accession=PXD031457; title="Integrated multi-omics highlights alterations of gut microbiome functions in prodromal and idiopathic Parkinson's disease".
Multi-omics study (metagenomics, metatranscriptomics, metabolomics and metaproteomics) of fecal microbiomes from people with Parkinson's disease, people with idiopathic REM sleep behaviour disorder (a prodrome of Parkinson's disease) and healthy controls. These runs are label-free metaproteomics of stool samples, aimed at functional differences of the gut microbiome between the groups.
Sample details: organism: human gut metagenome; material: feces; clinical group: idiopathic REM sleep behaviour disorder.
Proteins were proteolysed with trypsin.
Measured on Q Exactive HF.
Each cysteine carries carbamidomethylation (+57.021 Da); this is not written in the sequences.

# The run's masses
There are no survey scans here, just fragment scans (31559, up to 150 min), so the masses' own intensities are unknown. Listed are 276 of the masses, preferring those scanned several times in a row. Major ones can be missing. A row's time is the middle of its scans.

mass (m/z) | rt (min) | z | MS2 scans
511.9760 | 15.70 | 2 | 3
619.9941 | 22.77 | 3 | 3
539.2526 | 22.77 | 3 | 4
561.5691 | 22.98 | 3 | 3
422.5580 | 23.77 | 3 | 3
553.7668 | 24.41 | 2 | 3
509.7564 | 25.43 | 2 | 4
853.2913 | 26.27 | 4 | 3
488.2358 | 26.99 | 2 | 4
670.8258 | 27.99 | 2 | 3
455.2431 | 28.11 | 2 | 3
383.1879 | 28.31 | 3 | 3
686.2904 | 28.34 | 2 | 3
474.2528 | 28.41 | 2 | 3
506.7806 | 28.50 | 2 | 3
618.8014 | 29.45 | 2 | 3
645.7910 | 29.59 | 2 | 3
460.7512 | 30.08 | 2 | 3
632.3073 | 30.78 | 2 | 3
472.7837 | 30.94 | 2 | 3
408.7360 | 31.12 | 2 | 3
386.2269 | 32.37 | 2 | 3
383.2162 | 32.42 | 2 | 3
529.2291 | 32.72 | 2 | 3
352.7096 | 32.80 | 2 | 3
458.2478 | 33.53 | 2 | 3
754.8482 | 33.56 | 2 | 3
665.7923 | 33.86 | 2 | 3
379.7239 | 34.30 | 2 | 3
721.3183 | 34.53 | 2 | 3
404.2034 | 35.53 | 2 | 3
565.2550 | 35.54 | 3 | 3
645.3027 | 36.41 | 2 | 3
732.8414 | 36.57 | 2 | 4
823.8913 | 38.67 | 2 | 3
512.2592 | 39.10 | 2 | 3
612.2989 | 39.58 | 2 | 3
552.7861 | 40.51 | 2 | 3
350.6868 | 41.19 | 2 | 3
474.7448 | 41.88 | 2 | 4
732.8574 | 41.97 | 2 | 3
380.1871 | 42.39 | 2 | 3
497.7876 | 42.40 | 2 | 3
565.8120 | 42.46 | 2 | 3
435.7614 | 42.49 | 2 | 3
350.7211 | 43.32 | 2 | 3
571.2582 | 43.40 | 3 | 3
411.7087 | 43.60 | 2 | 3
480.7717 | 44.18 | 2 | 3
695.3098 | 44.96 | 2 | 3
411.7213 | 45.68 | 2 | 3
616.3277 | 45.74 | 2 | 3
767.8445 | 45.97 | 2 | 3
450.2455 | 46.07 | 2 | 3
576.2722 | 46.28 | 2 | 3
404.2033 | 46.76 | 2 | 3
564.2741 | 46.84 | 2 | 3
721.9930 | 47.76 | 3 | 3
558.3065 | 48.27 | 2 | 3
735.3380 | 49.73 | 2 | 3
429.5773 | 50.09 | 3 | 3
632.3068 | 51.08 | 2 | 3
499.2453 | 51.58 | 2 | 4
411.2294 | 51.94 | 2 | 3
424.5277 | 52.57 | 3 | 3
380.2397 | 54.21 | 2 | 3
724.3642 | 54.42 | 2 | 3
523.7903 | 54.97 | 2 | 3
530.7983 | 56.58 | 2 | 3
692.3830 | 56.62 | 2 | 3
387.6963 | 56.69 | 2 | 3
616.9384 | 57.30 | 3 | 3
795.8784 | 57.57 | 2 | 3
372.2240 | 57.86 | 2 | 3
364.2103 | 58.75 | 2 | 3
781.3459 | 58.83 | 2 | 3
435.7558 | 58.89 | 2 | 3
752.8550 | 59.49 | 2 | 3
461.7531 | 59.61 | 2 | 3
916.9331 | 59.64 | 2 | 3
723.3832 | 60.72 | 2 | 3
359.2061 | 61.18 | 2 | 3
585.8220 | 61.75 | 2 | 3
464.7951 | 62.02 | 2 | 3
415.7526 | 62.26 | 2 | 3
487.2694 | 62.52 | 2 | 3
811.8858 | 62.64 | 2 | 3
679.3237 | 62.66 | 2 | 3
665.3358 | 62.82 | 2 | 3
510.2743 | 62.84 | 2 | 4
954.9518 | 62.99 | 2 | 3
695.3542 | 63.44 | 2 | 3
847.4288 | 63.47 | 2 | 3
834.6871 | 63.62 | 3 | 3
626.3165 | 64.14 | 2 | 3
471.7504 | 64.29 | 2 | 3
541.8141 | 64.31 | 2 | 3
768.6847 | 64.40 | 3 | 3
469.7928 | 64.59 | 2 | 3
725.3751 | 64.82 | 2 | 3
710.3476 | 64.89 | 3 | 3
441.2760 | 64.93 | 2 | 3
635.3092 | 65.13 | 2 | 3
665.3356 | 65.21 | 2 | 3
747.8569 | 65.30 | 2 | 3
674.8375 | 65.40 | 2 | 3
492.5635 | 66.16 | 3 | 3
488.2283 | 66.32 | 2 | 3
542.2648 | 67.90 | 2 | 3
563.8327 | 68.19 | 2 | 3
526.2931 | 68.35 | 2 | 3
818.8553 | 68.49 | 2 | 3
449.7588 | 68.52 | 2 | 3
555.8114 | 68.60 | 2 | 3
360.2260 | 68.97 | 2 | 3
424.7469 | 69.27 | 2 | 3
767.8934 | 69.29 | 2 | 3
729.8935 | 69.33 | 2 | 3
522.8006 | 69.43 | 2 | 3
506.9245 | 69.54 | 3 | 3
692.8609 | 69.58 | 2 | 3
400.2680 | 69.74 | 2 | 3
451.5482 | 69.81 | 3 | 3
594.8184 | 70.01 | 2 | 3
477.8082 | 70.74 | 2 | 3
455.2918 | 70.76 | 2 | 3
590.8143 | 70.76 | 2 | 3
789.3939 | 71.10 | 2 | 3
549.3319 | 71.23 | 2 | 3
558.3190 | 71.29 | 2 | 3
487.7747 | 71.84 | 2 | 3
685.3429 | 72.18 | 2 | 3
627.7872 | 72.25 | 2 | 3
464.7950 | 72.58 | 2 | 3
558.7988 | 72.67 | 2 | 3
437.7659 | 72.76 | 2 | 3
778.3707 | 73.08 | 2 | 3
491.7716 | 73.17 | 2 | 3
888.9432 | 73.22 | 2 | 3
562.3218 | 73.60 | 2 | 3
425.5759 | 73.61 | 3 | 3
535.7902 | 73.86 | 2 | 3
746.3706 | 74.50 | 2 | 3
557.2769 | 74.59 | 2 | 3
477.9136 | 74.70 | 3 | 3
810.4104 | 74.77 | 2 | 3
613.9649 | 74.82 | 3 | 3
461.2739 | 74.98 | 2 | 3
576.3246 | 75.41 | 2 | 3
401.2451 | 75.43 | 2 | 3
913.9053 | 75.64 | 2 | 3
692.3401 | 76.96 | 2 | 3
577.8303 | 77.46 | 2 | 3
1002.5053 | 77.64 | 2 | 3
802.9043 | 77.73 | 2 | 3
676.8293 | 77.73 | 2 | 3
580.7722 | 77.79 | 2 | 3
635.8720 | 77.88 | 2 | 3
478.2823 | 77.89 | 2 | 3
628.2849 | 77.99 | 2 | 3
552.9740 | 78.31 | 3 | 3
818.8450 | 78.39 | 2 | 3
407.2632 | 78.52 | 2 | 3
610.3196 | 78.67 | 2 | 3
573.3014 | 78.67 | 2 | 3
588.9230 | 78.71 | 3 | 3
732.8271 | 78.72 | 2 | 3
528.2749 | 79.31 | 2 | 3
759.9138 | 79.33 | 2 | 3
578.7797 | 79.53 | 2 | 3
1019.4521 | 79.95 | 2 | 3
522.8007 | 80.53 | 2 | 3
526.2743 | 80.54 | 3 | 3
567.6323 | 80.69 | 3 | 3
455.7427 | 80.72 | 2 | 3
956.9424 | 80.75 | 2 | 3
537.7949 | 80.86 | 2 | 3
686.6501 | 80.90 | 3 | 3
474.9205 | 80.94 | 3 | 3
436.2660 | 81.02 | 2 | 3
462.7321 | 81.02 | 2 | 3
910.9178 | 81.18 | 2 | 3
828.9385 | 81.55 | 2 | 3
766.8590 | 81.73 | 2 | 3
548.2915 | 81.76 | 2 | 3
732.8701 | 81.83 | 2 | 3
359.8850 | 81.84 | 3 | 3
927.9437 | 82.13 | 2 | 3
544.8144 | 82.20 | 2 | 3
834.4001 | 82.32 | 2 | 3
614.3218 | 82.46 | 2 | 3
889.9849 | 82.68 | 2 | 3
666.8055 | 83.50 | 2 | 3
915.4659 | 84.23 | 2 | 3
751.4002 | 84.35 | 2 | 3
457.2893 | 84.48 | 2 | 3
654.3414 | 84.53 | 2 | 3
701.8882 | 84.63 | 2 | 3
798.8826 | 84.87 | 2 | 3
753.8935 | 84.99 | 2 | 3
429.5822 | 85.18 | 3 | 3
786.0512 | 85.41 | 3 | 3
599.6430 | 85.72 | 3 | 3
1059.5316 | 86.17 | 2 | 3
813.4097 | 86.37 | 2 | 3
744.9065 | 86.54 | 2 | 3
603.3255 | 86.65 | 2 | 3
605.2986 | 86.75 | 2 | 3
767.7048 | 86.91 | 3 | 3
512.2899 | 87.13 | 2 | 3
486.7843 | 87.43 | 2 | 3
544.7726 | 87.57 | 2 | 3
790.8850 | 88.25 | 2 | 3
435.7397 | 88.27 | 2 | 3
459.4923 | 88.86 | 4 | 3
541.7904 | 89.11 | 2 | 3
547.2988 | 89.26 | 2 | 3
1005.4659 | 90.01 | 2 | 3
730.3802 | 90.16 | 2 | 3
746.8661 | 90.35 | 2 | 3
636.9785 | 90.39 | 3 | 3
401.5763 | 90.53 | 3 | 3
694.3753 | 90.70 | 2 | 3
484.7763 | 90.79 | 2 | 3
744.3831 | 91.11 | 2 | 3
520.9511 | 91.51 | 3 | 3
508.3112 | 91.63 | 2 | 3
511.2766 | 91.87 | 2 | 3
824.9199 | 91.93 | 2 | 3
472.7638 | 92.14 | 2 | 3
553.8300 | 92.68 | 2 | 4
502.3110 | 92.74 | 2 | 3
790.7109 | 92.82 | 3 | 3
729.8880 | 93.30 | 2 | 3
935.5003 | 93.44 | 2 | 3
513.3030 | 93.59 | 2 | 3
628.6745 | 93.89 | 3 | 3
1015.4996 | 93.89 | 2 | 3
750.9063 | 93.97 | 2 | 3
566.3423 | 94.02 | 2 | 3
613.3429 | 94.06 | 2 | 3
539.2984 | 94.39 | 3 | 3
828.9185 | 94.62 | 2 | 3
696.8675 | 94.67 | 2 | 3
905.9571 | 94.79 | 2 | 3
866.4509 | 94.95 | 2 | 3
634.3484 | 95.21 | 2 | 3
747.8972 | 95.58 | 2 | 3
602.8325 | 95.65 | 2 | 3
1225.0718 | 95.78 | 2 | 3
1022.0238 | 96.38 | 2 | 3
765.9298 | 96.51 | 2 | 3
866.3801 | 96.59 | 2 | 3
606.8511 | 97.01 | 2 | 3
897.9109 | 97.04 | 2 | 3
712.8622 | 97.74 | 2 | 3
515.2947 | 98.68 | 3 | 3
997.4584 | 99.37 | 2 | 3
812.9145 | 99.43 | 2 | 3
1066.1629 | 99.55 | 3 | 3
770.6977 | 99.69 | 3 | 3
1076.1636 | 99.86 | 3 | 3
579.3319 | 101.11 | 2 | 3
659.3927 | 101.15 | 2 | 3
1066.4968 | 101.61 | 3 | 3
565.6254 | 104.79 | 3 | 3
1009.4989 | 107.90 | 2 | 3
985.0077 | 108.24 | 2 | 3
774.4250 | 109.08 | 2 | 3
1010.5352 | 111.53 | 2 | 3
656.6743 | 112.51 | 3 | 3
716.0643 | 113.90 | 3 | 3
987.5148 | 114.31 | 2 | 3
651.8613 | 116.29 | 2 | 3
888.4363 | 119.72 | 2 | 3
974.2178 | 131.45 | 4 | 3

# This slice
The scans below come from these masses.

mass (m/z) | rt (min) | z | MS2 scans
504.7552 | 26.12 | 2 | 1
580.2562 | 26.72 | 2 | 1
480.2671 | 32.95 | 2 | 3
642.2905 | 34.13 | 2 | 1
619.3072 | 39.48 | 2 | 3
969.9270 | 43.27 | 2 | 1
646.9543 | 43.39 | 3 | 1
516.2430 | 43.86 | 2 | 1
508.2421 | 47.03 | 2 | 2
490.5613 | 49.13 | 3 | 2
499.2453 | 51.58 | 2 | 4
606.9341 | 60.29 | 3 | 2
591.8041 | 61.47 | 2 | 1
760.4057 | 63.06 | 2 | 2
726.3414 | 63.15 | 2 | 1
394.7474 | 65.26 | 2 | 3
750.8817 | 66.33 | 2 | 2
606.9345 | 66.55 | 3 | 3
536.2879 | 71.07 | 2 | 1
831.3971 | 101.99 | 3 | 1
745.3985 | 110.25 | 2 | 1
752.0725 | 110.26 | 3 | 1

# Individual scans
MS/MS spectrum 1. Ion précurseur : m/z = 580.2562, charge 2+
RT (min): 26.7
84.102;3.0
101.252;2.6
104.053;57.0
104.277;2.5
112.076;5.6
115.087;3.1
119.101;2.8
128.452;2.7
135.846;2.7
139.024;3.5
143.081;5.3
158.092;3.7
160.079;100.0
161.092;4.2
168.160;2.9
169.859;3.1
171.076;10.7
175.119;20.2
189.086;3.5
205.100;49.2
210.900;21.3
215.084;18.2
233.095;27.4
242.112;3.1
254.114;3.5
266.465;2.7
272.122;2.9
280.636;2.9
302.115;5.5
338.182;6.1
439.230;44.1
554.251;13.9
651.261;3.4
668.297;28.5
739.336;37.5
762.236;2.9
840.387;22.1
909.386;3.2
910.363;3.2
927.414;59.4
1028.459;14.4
Suggested sequence: MTSTANDTYR
Match probability: 99%
Fragment annotation: 104.053 imm. M, 158.092 y1-NH3, 161.092 TS-CO internal, 171.076 TS-H2O internal, 175.119 y1, 189.086 TS internal, 205.100 a2, 215.084 b2-H2O, 233.095 b2, 302.115 b3-H2O, 338.182 y2, 439.230 y3, 554.251 y4, 668.297 y5, 739.336 y6, 840.387 y7, 927.414 y8, 1028.459 y9

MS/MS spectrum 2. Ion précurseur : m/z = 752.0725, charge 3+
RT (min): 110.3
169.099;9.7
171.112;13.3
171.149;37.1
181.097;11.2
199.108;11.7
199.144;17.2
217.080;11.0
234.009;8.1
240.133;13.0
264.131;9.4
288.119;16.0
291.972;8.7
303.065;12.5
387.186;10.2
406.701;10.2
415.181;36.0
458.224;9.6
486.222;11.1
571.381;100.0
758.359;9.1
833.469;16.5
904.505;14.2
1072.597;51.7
Suggested sequence: VVSEAPLPTTDAPAAFDPTLLK as its M+1 isotope
Match probability: 60%
Fragment annotation: 171.112 PT-CO internal, 171.149 a2, 181.097 PT-H2O internal, 199.108 PT internal, 199.144 b2, 217.080 SE internal, 240.133 APA internal, 288.119 SEA internal, 387.186 VSEA internal, 415.181 PTTD internal, 571.381 y5, 833.469 y7, 904.505 y8, 1072.597 y10

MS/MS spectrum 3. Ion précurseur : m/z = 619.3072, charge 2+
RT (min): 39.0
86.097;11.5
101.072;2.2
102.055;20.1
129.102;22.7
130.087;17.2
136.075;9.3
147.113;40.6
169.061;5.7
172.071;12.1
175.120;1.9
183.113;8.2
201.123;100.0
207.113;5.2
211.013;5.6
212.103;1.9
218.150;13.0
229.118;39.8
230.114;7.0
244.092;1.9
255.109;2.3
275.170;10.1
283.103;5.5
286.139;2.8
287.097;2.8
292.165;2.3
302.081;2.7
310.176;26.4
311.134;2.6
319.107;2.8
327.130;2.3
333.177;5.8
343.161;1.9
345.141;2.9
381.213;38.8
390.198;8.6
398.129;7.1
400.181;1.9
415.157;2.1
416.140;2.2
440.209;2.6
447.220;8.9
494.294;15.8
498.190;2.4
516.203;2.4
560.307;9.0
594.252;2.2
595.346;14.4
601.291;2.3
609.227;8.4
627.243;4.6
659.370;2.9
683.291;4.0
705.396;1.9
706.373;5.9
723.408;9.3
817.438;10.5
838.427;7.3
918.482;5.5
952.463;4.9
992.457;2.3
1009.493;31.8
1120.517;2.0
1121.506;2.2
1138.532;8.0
Suggested sequence: VEGNN(deam)QTIAYK
Match probability: 99%
Fragment annotation: 86.097 imm. L/I, 101.072 imm. Q, 102.055 imm. E, 129.102 y1-H2O, 130.087 y1-NH3, 136.075 imm. Y, 147.113 y1, 172.071 GN internal, 201.123 a2, 212.103 QT-H2O internal, 229.118 b2, 230.114 QT internal, 244.092 N(deam)Q internal, 286.139 b3, 287.097 GNN(deam) internal, 292.165 y2-H2O, 310.176 y2, 327.130 N(deam)QT-H2O internal, 345.141 N(deam)QT internal, 381.213 y3, 400.181 b4, 415.157 GNN(deam)Q internal, 416.140 EGNN(deam) internal, 494.294 y4, 595.346 y5, 705.396 y6-H2O, 706.373 y6-NH3, 723.408 y6, 838.427 y7, 952.463 y8, 992.457 y9-NH3, 1009.493 y9, 1120.517 y10-H2O, 1121.506 y10-NH3, 1138.532 y10

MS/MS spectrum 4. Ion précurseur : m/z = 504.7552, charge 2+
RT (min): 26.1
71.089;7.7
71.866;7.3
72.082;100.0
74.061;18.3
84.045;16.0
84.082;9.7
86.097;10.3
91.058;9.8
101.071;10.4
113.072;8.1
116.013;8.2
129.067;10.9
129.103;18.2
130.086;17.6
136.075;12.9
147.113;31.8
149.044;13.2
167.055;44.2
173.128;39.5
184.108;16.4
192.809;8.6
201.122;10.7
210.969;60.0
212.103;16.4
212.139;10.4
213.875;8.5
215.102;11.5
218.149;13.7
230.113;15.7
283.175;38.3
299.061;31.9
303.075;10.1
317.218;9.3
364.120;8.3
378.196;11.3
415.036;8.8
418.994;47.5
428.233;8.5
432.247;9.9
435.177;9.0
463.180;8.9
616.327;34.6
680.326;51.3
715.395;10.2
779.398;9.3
Suggested sequence: AGTVTM(ox)DVAK
Match probability: 99%
Fragment annotation: 72.082 imm. V, 74.061 imm. T, 84.082 imm. K-NH3, 101.071 a2, 129.067 b2, 129.103 y1-H2O, 130.086 y1-NH3, 147.113 y1, 201.122 y2-NH3, 212.103 b3-H2O, 218.149 y2, 230.113 b3, 317.218 y3, 364.120 TM(ox)D internal, 432.247 y4, 616.327 y6-CH4SO, 680.326 y6, 715.395 y7-CH4SO, 779.398 y7

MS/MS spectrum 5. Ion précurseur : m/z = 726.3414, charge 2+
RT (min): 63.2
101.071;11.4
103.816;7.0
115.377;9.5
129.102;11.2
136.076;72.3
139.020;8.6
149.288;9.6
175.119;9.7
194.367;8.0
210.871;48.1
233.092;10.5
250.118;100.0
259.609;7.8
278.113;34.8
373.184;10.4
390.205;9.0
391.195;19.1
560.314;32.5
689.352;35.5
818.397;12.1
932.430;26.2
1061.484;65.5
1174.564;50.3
Suggested sequence: NYLENEEGLTNR
Match probability: 99%
Fragment annotation: 136.076 imm. Y, 175.119 y1, 250.118 a2, 278.113 b2, 373.184 b3-H2O, 390.205 y3, 391.195 b3, 560.314 y5, 689.352 y6, 818.397 y7, 932.430 y8, 1061.484 y9, 1174.564 y10

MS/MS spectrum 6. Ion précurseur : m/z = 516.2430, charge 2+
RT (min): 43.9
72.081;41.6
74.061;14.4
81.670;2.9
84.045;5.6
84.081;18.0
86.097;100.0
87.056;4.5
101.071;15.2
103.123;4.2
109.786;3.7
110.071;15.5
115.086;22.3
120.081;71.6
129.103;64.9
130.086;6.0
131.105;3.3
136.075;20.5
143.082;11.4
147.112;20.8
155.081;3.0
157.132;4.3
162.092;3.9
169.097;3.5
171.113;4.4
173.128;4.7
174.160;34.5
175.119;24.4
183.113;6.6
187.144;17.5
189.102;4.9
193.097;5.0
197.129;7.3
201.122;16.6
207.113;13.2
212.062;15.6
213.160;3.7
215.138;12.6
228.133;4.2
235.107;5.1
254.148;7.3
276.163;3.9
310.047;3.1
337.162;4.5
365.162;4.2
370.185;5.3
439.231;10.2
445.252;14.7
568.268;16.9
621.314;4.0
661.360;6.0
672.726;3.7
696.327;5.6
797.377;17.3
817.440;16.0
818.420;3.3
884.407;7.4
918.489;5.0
Suggested sequence: FSTQEYTR
Match probability: 99%
Fragment annotation: 74.061 imm. T, 84.045 imm. E-H2O, 101.071 imm. Q, 120.081 imm. F, 136.075 imm. Y, 175.119 y1, 207.113 a2, 235.107 b2, 276.163 y2, 439.231 y3, 568.268 y4, 696.327 y5, 797.377 y6, 884.407 y7

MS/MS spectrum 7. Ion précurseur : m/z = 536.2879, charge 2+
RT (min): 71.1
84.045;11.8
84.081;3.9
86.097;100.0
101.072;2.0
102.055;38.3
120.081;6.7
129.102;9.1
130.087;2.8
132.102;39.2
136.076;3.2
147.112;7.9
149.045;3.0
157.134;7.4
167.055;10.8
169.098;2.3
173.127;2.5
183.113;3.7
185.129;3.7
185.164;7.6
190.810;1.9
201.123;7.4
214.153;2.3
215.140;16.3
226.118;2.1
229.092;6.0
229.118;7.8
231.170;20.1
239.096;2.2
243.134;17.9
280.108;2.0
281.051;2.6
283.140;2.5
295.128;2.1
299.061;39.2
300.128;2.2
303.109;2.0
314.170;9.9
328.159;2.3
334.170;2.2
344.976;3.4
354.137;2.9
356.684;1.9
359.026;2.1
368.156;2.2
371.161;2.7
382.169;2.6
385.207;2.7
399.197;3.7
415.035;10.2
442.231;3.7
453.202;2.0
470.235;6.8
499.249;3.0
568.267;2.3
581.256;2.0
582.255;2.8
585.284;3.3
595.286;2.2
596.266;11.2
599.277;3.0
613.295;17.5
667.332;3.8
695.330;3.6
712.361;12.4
Suggested sequence: IEAAGGNVEVI
Match probability: 99%
Fragment annotation: 84.045 imm. E-H2O, 86.097 imm. L/I, 102.055 imm. E, 132.102 y1, 201.123 VE-CO internal, 215.140 a2, 229.092 GGN internal, 229.118 VE internal, 231.170 y2, 243.134 b2, 300.128 AGGN internal, 314.170 b3, 328.159 GGNV internal, 385.207 b4, 442.231 b5, 499.249 b6, 595.286 b7-H2O, 596.266 b7-NH3, 613.295 b7, 695.330 b8-NH3, 712.361 b8

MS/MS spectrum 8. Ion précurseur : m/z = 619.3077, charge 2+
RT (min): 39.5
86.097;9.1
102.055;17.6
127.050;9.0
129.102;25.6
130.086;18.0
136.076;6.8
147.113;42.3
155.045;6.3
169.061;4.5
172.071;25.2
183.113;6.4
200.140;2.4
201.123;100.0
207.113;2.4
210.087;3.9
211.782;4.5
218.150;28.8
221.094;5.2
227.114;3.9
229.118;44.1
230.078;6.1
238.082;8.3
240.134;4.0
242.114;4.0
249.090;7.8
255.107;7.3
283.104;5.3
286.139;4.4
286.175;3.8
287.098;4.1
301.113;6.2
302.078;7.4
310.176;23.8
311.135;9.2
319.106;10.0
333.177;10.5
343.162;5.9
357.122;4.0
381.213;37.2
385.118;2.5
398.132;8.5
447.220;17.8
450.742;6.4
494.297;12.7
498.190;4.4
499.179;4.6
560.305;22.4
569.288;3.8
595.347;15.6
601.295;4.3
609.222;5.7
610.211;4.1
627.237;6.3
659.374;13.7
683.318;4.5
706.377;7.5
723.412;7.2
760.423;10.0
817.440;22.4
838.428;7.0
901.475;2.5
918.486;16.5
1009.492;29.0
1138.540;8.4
The same precursor as scan 3. Recurring here: scan 3's y2, y3, y4, y5, y6, y7, y9 and y10.
Suggested sequence: VEGNN(deam)QTIAYK
Match probability: 95%
Fragment annotation: 86.097 imm. L/I, 102.055 imm. E, 129.102 y1-H2O, 130.086 y1-NH3, 136.076 imm. Y, 147.113 y1, 172.071 GN internal, 201.123 a2, 229.118 b2, 230.078 NN(deam) internal, 283.104 EGN-H2O internal, 286.139 b3, 286.175 TIA internal, 287.098 GNN(deam) internal, 301.113 EGN internal, 310.176 y2, 381.213 y3, 494.297 y4, 498.190 b5-NH3, 595.347 y5, 706.377 y6-NH3, 723.412 y6, 838.428 y7, 1009.492 y9, 1138.540 y10

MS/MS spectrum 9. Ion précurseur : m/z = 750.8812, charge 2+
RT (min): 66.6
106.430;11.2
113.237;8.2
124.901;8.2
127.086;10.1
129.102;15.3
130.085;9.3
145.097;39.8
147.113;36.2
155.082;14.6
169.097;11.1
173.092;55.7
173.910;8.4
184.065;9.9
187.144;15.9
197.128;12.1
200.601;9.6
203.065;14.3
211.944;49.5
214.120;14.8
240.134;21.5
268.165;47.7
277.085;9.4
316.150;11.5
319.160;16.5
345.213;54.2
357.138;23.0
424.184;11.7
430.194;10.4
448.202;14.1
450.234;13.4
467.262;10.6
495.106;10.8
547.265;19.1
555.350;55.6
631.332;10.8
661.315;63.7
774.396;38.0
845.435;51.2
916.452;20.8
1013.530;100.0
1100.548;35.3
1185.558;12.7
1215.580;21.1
Suggested sequence: ATIDSPAAINVEGDK
Match probability: 99%
Fragment annotation: 129.102 y1-H2O, 130.085 y1-NH3, 145.097 a2, 147.113 y1, 155.082 b2-H2O, 169.097 PA internal, 173.092 b2, 203.065 DS internal, 240.134 PAA internal, 268.165 b3-H2O, 316.150 IDS internal, 319.160 y3, 430.194 y4-H2O, 448.202 y4, 467.262 PAAIN internal, 547.265 y5, 661.315 y6, 774.396 y7, 845.435 y8, 1013.530 y10, 1100.548 y11, 1215.580 y12

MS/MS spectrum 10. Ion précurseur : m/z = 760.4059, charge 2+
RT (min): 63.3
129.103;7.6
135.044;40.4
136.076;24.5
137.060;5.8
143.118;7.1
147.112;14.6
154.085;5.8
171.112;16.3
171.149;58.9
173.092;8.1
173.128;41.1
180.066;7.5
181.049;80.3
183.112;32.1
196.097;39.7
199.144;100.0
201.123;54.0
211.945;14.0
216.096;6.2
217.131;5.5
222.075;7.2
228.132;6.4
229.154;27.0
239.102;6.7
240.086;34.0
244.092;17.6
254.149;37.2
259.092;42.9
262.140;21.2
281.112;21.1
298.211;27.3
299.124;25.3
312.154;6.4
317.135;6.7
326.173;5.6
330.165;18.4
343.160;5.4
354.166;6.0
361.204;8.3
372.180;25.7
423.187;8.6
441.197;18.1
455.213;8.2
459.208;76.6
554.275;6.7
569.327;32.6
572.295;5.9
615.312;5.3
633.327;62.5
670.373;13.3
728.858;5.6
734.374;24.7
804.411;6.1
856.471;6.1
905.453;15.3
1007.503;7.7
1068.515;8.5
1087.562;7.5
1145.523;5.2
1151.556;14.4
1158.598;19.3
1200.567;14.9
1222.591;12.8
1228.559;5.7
Suggested sequence: VVVAGSSSVTPVM(ox)E(me)K
Match probability: 60%
Runners-up: VVVAGSSSVTP(ox)VME(me)K - 10%
Fragment annotation for the first candidate: 129.103 y1-H2O, 147.112 y1, 171.149 a2, 199.144 b2, 216.096 AGS internal, 228.132 VAG internal, 298.211 b3, 569.327 y5-CH4SO, 615.312 y5-H2O, 633.327 y5, 670.373 y6-CH4SO, 734.374 y6, 856.471 y8-CH4SO, 1007.503 y9, 1087.562 y11-CH4SO, 1151.556 y11, 1158.598 y12-CH4SO, 1222.591 y12

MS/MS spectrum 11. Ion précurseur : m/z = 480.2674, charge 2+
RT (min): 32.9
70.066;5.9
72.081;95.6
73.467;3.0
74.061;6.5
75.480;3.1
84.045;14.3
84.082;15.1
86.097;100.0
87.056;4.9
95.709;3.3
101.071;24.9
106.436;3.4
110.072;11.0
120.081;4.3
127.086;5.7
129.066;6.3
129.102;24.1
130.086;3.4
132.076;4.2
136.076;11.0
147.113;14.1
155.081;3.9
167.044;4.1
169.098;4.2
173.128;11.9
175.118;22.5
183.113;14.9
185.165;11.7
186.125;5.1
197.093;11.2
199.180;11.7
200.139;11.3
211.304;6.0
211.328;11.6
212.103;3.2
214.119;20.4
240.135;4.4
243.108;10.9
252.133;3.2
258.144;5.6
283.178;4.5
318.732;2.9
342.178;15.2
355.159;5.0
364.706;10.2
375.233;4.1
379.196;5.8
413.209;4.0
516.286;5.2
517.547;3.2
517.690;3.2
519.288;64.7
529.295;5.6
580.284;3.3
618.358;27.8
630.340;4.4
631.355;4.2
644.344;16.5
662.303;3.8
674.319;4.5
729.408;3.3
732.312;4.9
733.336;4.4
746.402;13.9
Suggested sequence: VNQVGSSLR
Match probability: 95%
Fragment annotation: 72.081 imm. V, 84.045 imm. Q-NH3, 86.097 imm. L/I, 87.056 imm. N, 101.071 imm. Q, 175.118 y1, 186.125 a2, 197.093 b2-NH3, 214.119 b2, 243.108 NQ internal, 342.178 b3, 364.706 y7-H2O^2, 375.233 y3, 519.288 y5, 618.358 y6, 746.402 y7

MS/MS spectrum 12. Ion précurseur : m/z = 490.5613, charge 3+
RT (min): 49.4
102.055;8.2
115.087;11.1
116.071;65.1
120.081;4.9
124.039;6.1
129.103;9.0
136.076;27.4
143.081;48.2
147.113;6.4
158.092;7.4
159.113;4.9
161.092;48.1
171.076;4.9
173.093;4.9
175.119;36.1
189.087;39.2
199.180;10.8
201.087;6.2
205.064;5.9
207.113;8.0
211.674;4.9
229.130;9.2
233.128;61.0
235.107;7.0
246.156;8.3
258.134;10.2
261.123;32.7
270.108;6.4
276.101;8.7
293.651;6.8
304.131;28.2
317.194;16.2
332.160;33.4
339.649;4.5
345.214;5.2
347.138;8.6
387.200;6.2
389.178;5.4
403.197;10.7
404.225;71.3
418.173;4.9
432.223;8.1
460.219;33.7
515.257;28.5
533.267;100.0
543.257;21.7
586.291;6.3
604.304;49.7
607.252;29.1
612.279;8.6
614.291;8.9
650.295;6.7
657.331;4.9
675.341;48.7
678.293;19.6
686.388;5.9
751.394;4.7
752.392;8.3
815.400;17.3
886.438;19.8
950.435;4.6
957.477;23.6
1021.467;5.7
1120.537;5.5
Suggested sequence: STPYAAGM(ox)AAESAAR
Match probability: 99%
Fragment annotation: 102.055 imm. E, 115.087 AA-CO internal, 136.076 imm. Y, 143.081 AA internal, 158.092 y1-NH3, 161.092 a2, 171.076 b2-H2O, 173.093 AE-CO internal, 175.119 y1, 189.087 b2, 201.087 AE internal, 205.064 GM(ox) internal, 207.113 YA-CO internal, 229.130 y2-NH3, 233.128 PY-CO internal, 235.107 YA internal, 246.156 y2, 258.134 y5-H2O^2, 261.123 PY internal, 276.101 AGM(ox) internal, 293.651 y6-H2O^2, 317.194 y3, 332.160 PYA internal, 347.138 AAGM(ox) internal, 387.200 y4-NH3, 403.197 PYAA internal, 404.225 y4, 460.219 PYAAG internal, 515.257 y5-H2O, 533.267 y5, 586.291 y6-H2O, 604.304 y6, 607.252 PYAAGM(ox) internal, 657.331 y7-H2O, 675.341 y7, 815.400 y9-CH4SO, 886.438 y10-CH4SO, 950.435 y10, 957.477 y11-CH4SO, 1021.467 y11, 1120.537 y12-CH4SO

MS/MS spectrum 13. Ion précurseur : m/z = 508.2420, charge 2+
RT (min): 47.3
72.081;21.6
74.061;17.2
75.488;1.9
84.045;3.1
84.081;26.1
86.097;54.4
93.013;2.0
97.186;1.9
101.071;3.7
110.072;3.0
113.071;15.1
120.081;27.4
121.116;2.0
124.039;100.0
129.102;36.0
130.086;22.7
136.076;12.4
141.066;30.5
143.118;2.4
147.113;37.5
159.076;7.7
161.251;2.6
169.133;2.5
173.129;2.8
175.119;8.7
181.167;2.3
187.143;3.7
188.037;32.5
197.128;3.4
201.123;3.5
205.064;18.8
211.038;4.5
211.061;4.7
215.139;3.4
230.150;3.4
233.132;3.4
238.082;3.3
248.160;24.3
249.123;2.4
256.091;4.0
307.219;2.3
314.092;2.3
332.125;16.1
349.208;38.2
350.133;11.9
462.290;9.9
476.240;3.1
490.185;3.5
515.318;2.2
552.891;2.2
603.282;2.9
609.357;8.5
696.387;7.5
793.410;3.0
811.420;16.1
Suggested sequence: GM(ox)DSFITTK
Match probability: 99%
Fragment annotation: 74.061 imm. T, 84.081 imm. K-NH3, 86.097 imm. L/I, 120.081 imm. F, 129.102 y1-H2O, 130.086 y1-NH3, 141.066 b2-CH4SO, 147.113 y1, 205.064 b2, 230.150 y2-H2O, 248.160 y2, 256.091 b3-CH4SO, 332.125 DSF-H2O internal, 349.208 y3, 350.133 DSF internal, 462.290 y4, 476.240 prec-CH4SO^2, 609.357 y5, 696.387 y6, 793.410 y7-H2O, 811.420 y7

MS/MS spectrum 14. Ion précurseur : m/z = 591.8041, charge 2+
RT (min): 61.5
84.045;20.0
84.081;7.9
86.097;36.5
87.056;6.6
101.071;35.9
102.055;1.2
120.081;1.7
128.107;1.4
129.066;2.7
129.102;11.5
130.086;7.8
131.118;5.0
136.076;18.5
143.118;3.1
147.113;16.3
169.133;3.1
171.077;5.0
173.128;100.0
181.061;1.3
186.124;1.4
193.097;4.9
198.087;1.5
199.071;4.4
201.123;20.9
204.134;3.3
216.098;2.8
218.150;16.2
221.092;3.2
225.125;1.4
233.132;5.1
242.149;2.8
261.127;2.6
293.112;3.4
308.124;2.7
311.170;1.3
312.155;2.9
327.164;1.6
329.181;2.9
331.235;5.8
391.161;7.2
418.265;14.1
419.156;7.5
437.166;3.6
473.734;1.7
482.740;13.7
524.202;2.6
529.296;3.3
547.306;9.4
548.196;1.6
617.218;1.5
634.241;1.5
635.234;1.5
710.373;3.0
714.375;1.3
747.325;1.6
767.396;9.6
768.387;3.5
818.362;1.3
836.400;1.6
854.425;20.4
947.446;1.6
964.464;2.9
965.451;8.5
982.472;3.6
Suggested sequence: SLQSGYESLAK
Match probability: 50%
Runners-up: SLQSGYESIAK - 50%
Fragment annotation for the first candidate: 84.045 imm. E-H2O, 84.081 imm. K-NH3, 86.097 imm. L/I, 101.071 imm. Q, 102.055 imm. E, 129.102 y1-H2O, 130.086 y1-NH3, 136.076 imm. Y, 147.113 y1, 173.128 a2, 193.097 GY-CO internal, 198.087 QS-H2O internal, 201.123 b2, 216.098 QS internal, 218.150 y2, 221.092 GY internal, 242.149 LQ internal, 293.112 YE internal, 308.124 SGY internal, 311.170 b3-H2O, 312.155 b3-NH3, 329.181 b3, 331.235 y3, 418.265 y4, 437.166 SGYE internal, 482.740 y9-H2O^2, 529.296 y5-H2O, 547.306 y5, 710.373 y6, 747.325 b7-H2O, 767.396 y7, 854.425 y8, 947.446 b9-H2O, 964.464 y9-H2O, 965.451 b9, 982.472 y9

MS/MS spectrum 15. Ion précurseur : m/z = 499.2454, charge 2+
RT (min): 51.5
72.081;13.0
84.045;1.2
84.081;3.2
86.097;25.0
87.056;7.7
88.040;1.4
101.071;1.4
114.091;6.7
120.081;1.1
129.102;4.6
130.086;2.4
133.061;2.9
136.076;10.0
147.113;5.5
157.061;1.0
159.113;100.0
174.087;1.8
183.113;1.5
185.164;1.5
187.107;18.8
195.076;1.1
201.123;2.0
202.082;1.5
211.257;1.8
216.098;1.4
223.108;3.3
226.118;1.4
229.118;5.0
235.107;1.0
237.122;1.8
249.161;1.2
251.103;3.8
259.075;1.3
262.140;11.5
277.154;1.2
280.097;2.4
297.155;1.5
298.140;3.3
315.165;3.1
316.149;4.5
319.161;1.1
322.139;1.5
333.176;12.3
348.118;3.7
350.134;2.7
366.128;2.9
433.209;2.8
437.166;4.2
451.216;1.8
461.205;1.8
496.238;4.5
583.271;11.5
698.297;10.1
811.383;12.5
Suggested sequence: SVEVSFSDK
Match probability: 90%
Fragment annotation: 72.081 imm. V, 84.045 imm. E-H2O, 84.081 imm. K-NH3, 88.040 imm. D, 120.081 imm. F, 129.102 y1-H2O, 130.086 y1-NH3, 147.113 y1, 159.113 a2, 187.107 b2, 201.123 VE-CO internal, 229.118 VE internal, 235.107 SF internal, 262.140 y2, 298.140 b3-H2O, 316.149 b3, 322.139 SFS internal, 350.134 FSD internal, 437.166 SFSD internal, 496.238 y4, 583.271 y5, 811.383 y7

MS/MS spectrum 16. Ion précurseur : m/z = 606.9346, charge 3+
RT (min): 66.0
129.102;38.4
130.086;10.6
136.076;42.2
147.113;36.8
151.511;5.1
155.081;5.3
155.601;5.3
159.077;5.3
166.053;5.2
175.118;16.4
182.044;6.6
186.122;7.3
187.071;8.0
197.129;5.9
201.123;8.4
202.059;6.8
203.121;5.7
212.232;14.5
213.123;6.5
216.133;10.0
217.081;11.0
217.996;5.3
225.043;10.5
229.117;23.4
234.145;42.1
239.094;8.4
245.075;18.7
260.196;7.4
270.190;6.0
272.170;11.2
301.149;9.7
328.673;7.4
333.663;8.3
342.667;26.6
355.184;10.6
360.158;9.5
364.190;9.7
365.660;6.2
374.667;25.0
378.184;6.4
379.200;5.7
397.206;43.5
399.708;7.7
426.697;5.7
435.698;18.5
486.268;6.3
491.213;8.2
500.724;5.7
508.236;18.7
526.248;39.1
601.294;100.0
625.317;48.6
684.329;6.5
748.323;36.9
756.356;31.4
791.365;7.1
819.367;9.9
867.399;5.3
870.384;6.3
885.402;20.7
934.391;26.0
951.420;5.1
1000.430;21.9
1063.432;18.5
Suggested sequence: IRDTDM(ox)AEEMVN(deam)YSK
Match probability: 90%
Fragment annotation: 129.102 y1-H2O, 130.086 y1-NH3, 136.076 imm. Y, 147.113 y1, 216.133 y2-H2O, 217.081 DT internal, 234.145 y2, 270.190 b2, 301.149 b5^2, 360.158 EMV internal, 365.660 b6-H2O^2, 374.667 b6^2, 379.200 y3-H2O, 397.206 y3, 486.268 b4, 500.724 y8^2, 601.294 b5, 684.329 b6-CH4SO, 748.323 b6, 819.367 b7, 1000.430 y8

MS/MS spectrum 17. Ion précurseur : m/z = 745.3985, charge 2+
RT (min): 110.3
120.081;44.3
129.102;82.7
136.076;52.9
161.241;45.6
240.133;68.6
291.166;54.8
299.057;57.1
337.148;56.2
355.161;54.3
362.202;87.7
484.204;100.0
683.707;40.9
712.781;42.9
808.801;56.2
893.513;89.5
Suggested sequence: (pyro)-QKDEIFSALLASGK
Match probability: 45%
Runners-up: (pyro)-QKDEIFSALIASGK - 45%
Fragment annotation for the first candidate: 120.081 imm. F, 129.102 y1-H2O, 240.133 b2, 291.166 y3, 337.148 b3-H2O, 355.161 b3, 362.202 y4, 484.204 b4, 893.513 y9

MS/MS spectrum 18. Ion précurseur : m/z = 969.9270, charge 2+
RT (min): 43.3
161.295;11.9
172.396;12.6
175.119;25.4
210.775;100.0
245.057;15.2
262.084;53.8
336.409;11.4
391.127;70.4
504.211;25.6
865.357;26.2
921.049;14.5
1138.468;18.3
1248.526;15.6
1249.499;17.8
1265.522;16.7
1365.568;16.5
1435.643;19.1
Suggested sequence: M(ox)NELAVQASNGTNSDTDR
Match probability: 90%
Fragment annotation: 175.119 y1, 245.057 b2-NH3, 262.084 b2, 391.127 b3, 504.211 b4, 865.357 y8, 1248.526 y12-NH3, 1265.522 y12, 1435.643 y14

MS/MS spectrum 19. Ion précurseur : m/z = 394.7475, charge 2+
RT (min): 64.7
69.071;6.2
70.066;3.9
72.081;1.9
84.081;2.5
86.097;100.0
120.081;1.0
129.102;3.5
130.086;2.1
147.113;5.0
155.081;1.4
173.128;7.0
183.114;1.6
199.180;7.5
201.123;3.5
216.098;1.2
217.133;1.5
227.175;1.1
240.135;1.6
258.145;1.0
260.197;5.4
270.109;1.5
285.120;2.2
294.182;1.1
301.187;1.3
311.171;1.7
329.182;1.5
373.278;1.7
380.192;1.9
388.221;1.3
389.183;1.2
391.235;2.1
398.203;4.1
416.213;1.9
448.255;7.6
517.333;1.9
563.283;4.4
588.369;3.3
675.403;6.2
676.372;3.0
Suggested sequence: SLQSLLK
Match probability: 55%
Fragment annotation: 84.081 imm. K-NH3, 86.097 imm. L/I, 129.102 y1-H2O, 130.086 y1-NH3, 147.113 y1, 173.128 a2, 183.114 b2-H2O, 199.180 LL-CO internal, 201.123 b2, 216.098 QS internal, 227.175 LL internal, 260.197 y2, 301.187 a3, 311.171 b3-H2O, 329.182 b3, 373.278 y3, 388.221 a4, 398.203 b4-H2O, 416.213 b4, 588.369 y5

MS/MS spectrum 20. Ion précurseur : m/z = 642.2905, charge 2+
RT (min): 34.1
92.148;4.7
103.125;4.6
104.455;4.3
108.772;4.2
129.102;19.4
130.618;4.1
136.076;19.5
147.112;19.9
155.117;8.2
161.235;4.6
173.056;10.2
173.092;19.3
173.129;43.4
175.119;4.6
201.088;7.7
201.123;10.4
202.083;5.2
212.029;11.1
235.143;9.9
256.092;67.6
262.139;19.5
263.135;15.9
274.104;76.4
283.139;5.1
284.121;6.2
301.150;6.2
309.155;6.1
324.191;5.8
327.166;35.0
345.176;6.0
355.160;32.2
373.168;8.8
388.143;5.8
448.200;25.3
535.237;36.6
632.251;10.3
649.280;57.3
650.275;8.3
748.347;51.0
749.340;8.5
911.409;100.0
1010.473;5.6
Suggested sequence: GDTVYVNSGEDK
Match probability: 99%
Fragment annotation: 129.102 y1-H2O, 136.076 imm. Y, 147.112 y1, 173.056 b2, 173.129 TV-CO internal, 201.123 TV internal, 202.083 NS internal, 256.092 b3-H2O, 262.139 y2, 274.104 b3, 283.139 VNS-H2O internal, 301.150 VNS internal, 345.176 a4, 355.160 b4-H2O, 373.168 b4, 388.143 NSGE internal, 448.200 y4, 535.237 y5, 632.251 y6-NH3, 649.280 y6, 748.347 y7, 749.340 b7, 911.409 y8, 1010.473 y9

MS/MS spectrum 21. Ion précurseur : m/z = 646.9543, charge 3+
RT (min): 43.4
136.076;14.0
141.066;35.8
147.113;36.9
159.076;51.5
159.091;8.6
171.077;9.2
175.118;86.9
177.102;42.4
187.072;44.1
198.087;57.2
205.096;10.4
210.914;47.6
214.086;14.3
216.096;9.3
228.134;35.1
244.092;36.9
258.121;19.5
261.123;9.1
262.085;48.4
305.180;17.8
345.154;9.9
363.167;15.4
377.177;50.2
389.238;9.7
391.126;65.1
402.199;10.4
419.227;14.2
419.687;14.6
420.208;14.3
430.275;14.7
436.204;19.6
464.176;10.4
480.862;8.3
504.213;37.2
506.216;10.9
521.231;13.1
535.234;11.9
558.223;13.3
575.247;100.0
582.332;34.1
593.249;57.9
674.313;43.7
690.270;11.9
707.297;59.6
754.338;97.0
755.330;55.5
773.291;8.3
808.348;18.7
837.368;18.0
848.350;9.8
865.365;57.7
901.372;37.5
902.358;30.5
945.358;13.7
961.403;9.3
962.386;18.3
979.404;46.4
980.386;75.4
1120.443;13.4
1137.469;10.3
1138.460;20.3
Same neutral mass as scan 18, in a different charge state and at about the same time. Shared peaks include scan 18's b2, b3, b4, y1 and y8.
Suggested sequence: M(ox)NELAVQASNGTNSDTDR
Match probability: 99%
Fragment annotation: 175.118 y1, 198.087 b2-CH4SO, 262.085 b2, 391.126 b3, 504.213 b4, 506.216 y4, 558.223 b5-NH3, 575.247 b5, 593.249 y5, 674.313 b6, 690.270 y6-NH3, 707.297 y6, 808.348 y7, 848.350 y8-NH3, 865.365 y8, 961.403 y9-H2O, 962.386 y9-NH3, 979.404 y9, 1120.443 y11-NH3, 1137.469 y11

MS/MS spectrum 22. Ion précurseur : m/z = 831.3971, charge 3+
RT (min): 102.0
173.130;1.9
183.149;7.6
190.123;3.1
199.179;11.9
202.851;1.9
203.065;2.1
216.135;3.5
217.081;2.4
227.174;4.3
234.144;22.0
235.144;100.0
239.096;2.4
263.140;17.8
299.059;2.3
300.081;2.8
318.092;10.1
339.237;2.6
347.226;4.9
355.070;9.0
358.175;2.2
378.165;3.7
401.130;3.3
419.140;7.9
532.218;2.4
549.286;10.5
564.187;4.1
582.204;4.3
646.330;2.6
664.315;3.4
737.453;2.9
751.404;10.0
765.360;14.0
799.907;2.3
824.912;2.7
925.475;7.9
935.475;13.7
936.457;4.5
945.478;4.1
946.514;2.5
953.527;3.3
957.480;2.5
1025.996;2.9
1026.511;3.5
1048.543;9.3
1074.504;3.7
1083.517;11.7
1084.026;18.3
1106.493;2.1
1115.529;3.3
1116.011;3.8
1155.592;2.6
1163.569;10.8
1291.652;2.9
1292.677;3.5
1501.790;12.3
Suggested sequence: YVDSDYTM(ox)PIKDLGITDSDISK
Match probability: 99%
Fragment annotation: 203.065 DS internal, 216.135 y2-H2O, 217.081 TD internal, 234.144 y2, 235.144 a2, 263.140 b2, 300.081 DSD-H2O internal, 318.092 DSD internal, 339.237 PIK internal, 347.226 y3, 358.175 M(ox)PI internal, 378.165 b3, 419.140 TDSD internal, 549.286 y5, 646.330 y12^2, 664.315 y6, 751.404 y14^2, 765.360 y7, 824.912 y15^2, 935.475 y9, 1048.543 y10, 1083.517 y20-CH4SO^2, 1084.026 y20-CH4SO^2 M+1, 1106.493 y20-H2O^2, 1115.529 y20^2, 1163.569 y11, 1291.652 y12, 1501.790 y14

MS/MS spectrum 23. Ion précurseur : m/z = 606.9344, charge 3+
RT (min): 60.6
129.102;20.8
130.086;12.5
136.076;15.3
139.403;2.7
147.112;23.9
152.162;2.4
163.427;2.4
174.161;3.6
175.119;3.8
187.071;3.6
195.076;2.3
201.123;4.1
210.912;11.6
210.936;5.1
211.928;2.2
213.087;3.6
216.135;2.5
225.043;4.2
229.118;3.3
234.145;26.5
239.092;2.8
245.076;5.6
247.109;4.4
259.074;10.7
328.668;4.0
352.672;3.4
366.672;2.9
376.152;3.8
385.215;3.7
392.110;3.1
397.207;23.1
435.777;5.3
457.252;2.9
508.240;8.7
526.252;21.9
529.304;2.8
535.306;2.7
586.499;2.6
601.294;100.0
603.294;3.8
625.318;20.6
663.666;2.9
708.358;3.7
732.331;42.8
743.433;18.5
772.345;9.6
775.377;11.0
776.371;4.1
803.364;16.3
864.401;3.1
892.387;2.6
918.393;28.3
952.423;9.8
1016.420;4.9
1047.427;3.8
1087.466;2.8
The same precursor as scan 16, but 5 min earlier. A modification may sit on another residue here, which would move the fragments between the two sites. The peaks in common include scan 16's b5, y1, y2 and y3.
Suggested sequence: IRDTDMAEEM(ox)VN(deam)YSK
Match probability: 90%
Fragment annotation: 129.102 y1-H2O, 130.086 y1-NH3, 136.076 imm. Y, 147.112 y1, 216.135 y2-H2O, 234.145 y2, 247.109 M(ox)V internal, 366.672 b6^2, 376.152 EM(ox)V internal, 385.215 b3, 397.207 y3, 601.294 b5, 732.331 b6, 775.377 a7, 803.364 b7, 952.423 y8-CH4SO, 1016.420 y8, 1087.466 y9

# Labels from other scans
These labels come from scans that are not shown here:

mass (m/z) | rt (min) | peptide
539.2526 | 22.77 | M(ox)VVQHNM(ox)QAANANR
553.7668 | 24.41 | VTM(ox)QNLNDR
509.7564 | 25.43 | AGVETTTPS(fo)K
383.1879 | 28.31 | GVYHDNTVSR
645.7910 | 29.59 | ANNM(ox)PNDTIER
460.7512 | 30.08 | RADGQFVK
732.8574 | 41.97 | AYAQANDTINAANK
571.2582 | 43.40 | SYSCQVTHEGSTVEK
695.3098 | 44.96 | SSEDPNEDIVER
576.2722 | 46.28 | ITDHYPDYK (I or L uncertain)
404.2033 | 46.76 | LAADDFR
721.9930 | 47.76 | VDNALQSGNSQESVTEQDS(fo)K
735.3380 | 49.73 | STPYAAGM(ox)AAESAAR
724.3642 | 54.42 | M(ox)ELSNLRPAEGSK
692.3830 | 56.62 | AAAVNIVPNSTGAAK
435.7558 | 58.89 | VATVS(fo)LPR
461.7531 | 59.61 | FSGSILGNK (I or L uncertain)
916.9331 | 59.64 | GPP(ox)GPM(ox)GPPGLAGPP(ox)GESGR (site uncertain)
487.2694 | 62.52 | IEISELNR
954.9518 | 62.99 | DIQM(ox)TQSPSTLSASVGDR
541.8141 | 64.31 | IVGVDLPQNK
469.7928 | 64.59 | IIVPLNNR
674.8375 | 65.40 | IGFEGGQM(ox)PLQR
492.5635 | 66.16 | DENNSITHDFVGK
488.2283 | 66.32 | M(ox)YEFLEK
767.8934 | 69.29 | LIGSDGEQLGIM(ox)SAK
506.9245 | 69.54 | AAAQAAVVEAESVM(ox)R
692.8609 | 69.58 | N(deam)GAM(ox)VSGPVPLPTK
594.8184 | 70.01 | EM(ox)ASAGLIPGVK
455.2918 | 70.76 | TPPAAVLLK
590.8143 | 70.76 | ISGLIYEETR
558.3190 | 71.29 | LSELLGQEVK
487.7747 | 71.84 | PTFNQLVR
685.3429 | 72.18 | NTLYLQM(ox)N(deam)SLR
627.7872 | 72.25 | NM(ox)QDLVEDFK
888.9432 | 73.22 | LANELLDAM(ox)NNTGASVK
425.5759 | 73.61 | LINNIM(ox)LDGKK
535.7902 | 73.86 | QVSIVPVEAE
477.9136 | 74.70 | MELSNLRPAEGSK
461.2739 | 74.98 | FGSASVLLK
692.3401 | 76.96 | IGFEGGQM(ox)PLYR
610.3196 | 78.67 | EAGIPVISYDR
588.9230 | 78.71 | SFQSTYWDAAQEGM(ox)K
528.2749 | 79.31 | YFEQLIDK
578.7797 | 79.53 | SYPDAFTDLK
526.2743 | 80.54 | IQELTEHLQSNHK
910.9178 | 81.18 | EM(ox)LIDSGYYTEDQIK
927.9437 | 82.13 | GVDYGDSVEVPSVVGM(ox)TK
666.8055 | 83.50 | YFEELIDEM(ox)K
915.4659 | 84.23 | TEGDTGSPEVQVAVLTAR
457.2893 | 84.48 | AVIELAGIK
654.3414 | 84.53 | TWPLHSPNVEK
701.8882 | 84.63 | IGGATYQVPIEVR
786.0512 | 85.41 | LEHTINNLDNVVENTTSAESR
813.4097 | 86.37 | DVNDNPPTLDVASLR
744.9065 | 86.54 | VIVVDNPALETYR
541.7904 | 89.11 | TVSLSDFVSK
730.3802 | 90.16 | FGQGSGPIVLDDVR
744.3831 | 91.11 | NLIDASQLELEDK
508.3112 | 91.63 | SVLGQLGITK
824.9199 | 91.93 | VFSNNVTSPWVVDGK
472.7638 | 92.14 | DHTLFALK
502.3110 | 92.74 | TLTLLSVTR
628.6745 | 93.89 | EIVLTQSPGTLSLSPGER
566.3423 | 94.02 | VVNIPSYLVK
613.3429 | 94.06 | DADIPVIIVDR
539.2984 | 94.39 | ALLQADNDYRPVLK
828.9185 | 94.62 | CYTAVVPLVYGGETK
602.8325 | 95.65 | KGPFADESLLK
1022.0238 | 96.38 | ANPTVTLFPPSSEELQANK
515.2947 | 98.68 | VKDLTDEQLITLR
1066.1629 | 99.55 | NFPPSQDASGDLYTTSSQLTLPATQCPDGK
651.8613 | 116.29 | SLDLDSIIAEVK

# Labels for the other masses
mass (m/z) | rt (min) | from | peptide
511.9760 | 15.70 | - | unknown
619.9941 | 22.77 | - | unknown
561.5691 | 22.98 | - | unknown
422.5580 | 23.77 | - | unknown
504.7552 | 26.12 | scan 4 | AGTVTM(ox)DVAK
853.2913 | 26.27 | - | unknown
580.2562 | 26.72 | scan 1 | MTSTANDTYR
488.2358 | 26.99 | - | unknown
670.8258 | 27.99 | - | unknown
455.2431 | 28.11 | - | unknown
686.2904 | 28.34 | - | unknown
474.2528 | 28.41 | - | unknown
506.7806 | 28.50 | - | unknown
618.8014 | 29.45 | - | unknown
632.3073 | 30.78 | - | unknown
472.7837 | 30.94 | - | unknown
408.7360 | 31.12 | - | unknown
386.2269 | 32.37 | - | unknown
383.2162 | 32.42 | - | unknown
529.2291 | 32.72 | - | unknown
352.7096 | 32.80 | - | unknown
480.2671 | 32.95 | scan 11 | VNQVGSSLR
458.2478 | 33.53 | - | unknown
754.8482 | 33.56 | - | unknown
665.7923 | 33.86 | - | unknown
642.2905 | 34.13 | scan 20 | GDTVYVNSGEDK
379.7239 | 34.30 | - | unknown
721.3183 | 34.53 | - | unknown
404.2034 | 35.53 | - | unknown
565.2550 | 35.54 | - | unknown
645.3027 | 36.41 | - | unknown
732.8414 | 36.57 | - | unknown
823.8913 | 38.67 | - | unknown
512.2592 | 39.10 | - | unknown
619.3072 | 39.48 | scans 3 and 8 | VEGNN(deam)QTIAYK
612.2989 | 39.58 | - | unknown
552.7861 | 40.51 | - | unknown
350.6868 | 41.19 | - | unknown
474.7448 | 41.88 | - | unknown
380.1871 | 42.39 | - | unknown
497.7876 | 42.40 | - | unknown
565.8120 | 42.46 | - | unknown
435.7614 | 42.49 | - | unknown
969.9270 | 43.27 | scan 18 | M(ox)NELAVQASNGTNSDTDR
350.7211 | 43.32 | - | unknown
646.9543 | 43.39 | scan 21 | M(ox)NELAVQASNGTNSDTDR
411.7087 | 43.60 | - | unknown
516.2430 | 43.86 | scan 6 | FSTQEYTR
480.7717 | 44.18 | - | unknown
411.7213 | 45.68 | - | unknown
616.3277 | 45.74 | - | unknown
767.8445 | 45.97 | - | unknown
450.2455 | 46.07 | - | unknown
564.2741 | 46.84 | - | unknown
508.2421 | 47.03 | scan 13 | GM(ox)DSFITTK
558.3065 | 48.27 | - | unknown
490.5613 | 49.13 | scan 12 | STPYAAGM(ox)AAESAAR
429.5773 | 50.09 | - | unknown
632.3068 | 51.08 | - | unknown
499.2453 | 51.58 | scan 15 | SVEVSFSDK
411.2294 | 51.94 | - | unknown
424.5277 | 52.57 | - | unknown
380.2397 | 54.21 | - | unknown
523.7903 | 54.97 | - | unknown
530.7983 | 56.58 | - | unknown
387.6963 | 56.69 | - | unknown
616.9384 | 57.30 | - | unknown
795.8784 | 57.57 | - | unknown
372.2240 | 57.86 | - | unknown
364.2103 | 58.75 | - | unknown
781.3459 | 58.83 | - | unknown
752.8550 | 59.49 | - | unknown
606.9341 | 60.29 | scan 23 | IRDTDMAEEM(ox)VN(deam)YSK
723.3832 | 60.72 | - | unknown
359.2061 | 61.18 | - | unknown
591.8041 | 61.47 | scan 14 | SLQSGYESLAK (I or L uncertain)
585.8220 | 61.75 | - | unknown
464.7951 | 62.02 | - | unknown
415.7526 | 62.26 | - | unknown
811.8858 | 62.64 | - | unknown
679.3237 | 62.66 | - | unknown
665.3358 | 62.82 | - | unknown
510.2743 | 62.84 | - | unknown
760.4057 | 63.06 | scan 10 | VVVAGSSSVTPVM(ox)E(me)K (uncertain)
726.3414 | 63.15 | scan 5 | NYLENEEGLTNR
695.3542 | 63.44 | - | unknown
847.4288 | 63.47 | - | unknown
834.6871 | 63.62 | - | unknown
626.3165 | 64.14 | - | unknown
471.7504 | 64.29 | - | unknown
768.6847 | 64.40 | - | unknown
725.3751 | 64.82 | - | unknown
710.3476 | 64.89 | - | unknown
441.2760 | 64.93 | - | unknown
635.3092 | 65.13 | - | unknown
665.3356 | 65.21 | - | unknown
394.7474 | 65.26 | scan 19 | SLQSLLK (uncertain)
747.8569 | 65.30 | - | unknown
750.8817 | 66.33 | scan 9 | ATIDSPAAINVEGDK
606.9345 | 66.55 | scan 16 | IRDTDM(ox)AEEMVN(deam)YSK
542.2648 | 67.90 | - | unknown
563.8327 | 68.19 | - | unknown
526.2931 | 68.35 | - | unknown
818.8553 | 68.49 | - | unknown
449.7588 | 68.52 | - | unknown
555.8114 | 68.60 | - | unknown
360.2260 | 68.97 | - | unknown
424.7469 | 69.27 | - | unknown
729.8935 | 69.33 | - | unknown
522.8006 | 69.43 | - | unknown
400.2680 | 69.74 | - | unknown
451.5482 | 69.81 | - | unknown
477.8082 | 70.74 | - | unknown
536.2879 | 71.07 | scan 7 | IEAAGGNVEVI
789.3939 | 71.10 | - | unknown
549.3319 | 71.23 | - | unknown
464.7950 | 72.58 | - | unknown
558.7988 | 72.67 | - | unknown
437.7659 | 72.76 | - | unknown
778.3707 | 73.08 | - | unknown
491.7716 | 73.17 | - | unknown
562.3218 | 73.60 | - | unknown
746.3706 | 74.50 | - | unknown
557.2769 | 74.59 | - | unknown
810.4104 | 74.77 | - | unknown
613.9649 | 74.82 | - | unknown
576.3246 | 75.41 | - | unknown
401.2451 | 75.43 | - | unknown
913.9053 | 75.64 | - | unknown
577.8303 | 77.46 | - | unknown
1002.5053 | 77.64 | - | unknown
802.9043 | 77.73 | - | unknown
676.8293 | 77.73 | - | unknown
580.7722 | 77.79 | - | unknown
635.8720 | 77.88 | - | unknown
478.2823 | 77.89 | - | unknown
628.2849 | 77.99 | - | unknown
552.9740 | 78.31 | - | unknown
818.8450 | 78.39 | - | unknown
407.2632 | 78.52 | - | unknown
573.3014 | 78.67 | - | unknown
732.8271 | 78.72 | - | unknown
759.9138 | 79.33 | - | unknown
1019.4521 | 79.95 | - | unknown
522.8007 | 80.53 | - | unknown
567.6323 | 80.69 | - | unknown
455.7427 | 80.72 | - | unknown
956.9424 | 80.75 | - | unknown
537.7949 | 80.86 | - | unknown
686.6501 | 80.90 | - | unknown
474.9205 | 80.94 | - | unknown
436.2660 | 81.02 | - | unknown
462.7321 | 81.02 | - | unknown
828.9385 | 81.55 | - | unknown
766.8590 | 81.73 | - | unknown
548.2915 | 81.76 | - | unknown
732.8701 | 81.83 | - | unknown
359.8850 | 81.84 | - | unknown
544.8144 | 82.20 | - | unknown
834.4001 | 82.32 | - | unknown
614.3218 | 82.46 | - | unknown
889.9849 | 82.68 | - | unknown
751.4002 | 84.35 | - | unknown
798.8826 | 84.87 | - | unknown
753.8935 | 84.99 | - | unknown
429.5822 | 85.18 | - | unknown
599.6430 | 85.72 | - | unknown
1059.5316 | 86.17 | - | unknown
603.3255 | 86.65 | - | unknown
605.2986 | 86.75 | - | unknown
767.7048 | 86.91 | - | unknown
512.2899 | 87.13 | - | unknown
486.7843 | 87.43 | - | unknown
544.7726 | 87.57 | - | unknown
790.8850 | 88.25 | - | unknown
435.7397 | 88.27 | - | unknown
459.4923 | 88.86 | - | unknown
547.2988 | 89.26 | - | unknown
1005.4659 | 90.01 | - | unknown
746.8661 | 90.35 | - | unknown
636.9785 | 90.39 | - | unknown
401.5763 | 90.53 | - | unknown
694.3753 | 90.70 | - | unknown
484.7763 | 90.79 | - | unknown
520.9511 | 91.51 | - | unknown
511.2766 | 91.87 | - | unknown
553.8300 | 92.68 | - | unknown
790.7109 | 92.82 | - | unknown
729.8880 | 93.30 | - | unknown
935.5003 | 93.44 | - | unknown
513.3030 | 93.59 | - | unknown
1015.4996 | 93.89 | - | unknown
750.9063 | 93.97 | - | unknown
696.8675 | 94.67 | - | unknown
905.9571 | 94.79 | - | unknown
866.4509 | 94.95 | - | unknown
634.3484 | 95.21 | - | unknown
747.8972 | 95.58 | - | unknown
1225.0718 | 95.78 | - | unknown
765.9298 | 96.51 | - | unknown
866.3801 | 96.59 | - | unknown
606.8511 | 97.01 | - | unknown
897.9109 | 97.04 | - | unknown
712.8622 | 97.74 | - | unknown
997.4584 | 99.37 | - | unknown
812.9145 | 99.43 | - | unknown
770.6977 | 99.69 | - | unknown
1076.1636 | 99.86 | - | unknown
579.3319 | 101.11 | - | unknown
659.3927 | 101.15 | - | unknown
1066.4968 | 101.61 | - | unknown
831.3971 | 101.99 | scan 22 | YVDSDYTM(ox)PIKDLGITDSDISK
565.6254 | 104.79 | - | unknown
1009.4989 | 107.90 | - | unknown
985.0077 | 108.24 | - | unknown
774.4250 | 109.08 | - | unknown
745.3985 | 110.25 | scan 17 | (pyro)-QKDEIFSALLASGK (I or L uncertain)
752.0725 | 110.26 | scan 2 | VVSEAPLPTTDAPAAFDPTLLK as its M+1 isotope (uncertain)
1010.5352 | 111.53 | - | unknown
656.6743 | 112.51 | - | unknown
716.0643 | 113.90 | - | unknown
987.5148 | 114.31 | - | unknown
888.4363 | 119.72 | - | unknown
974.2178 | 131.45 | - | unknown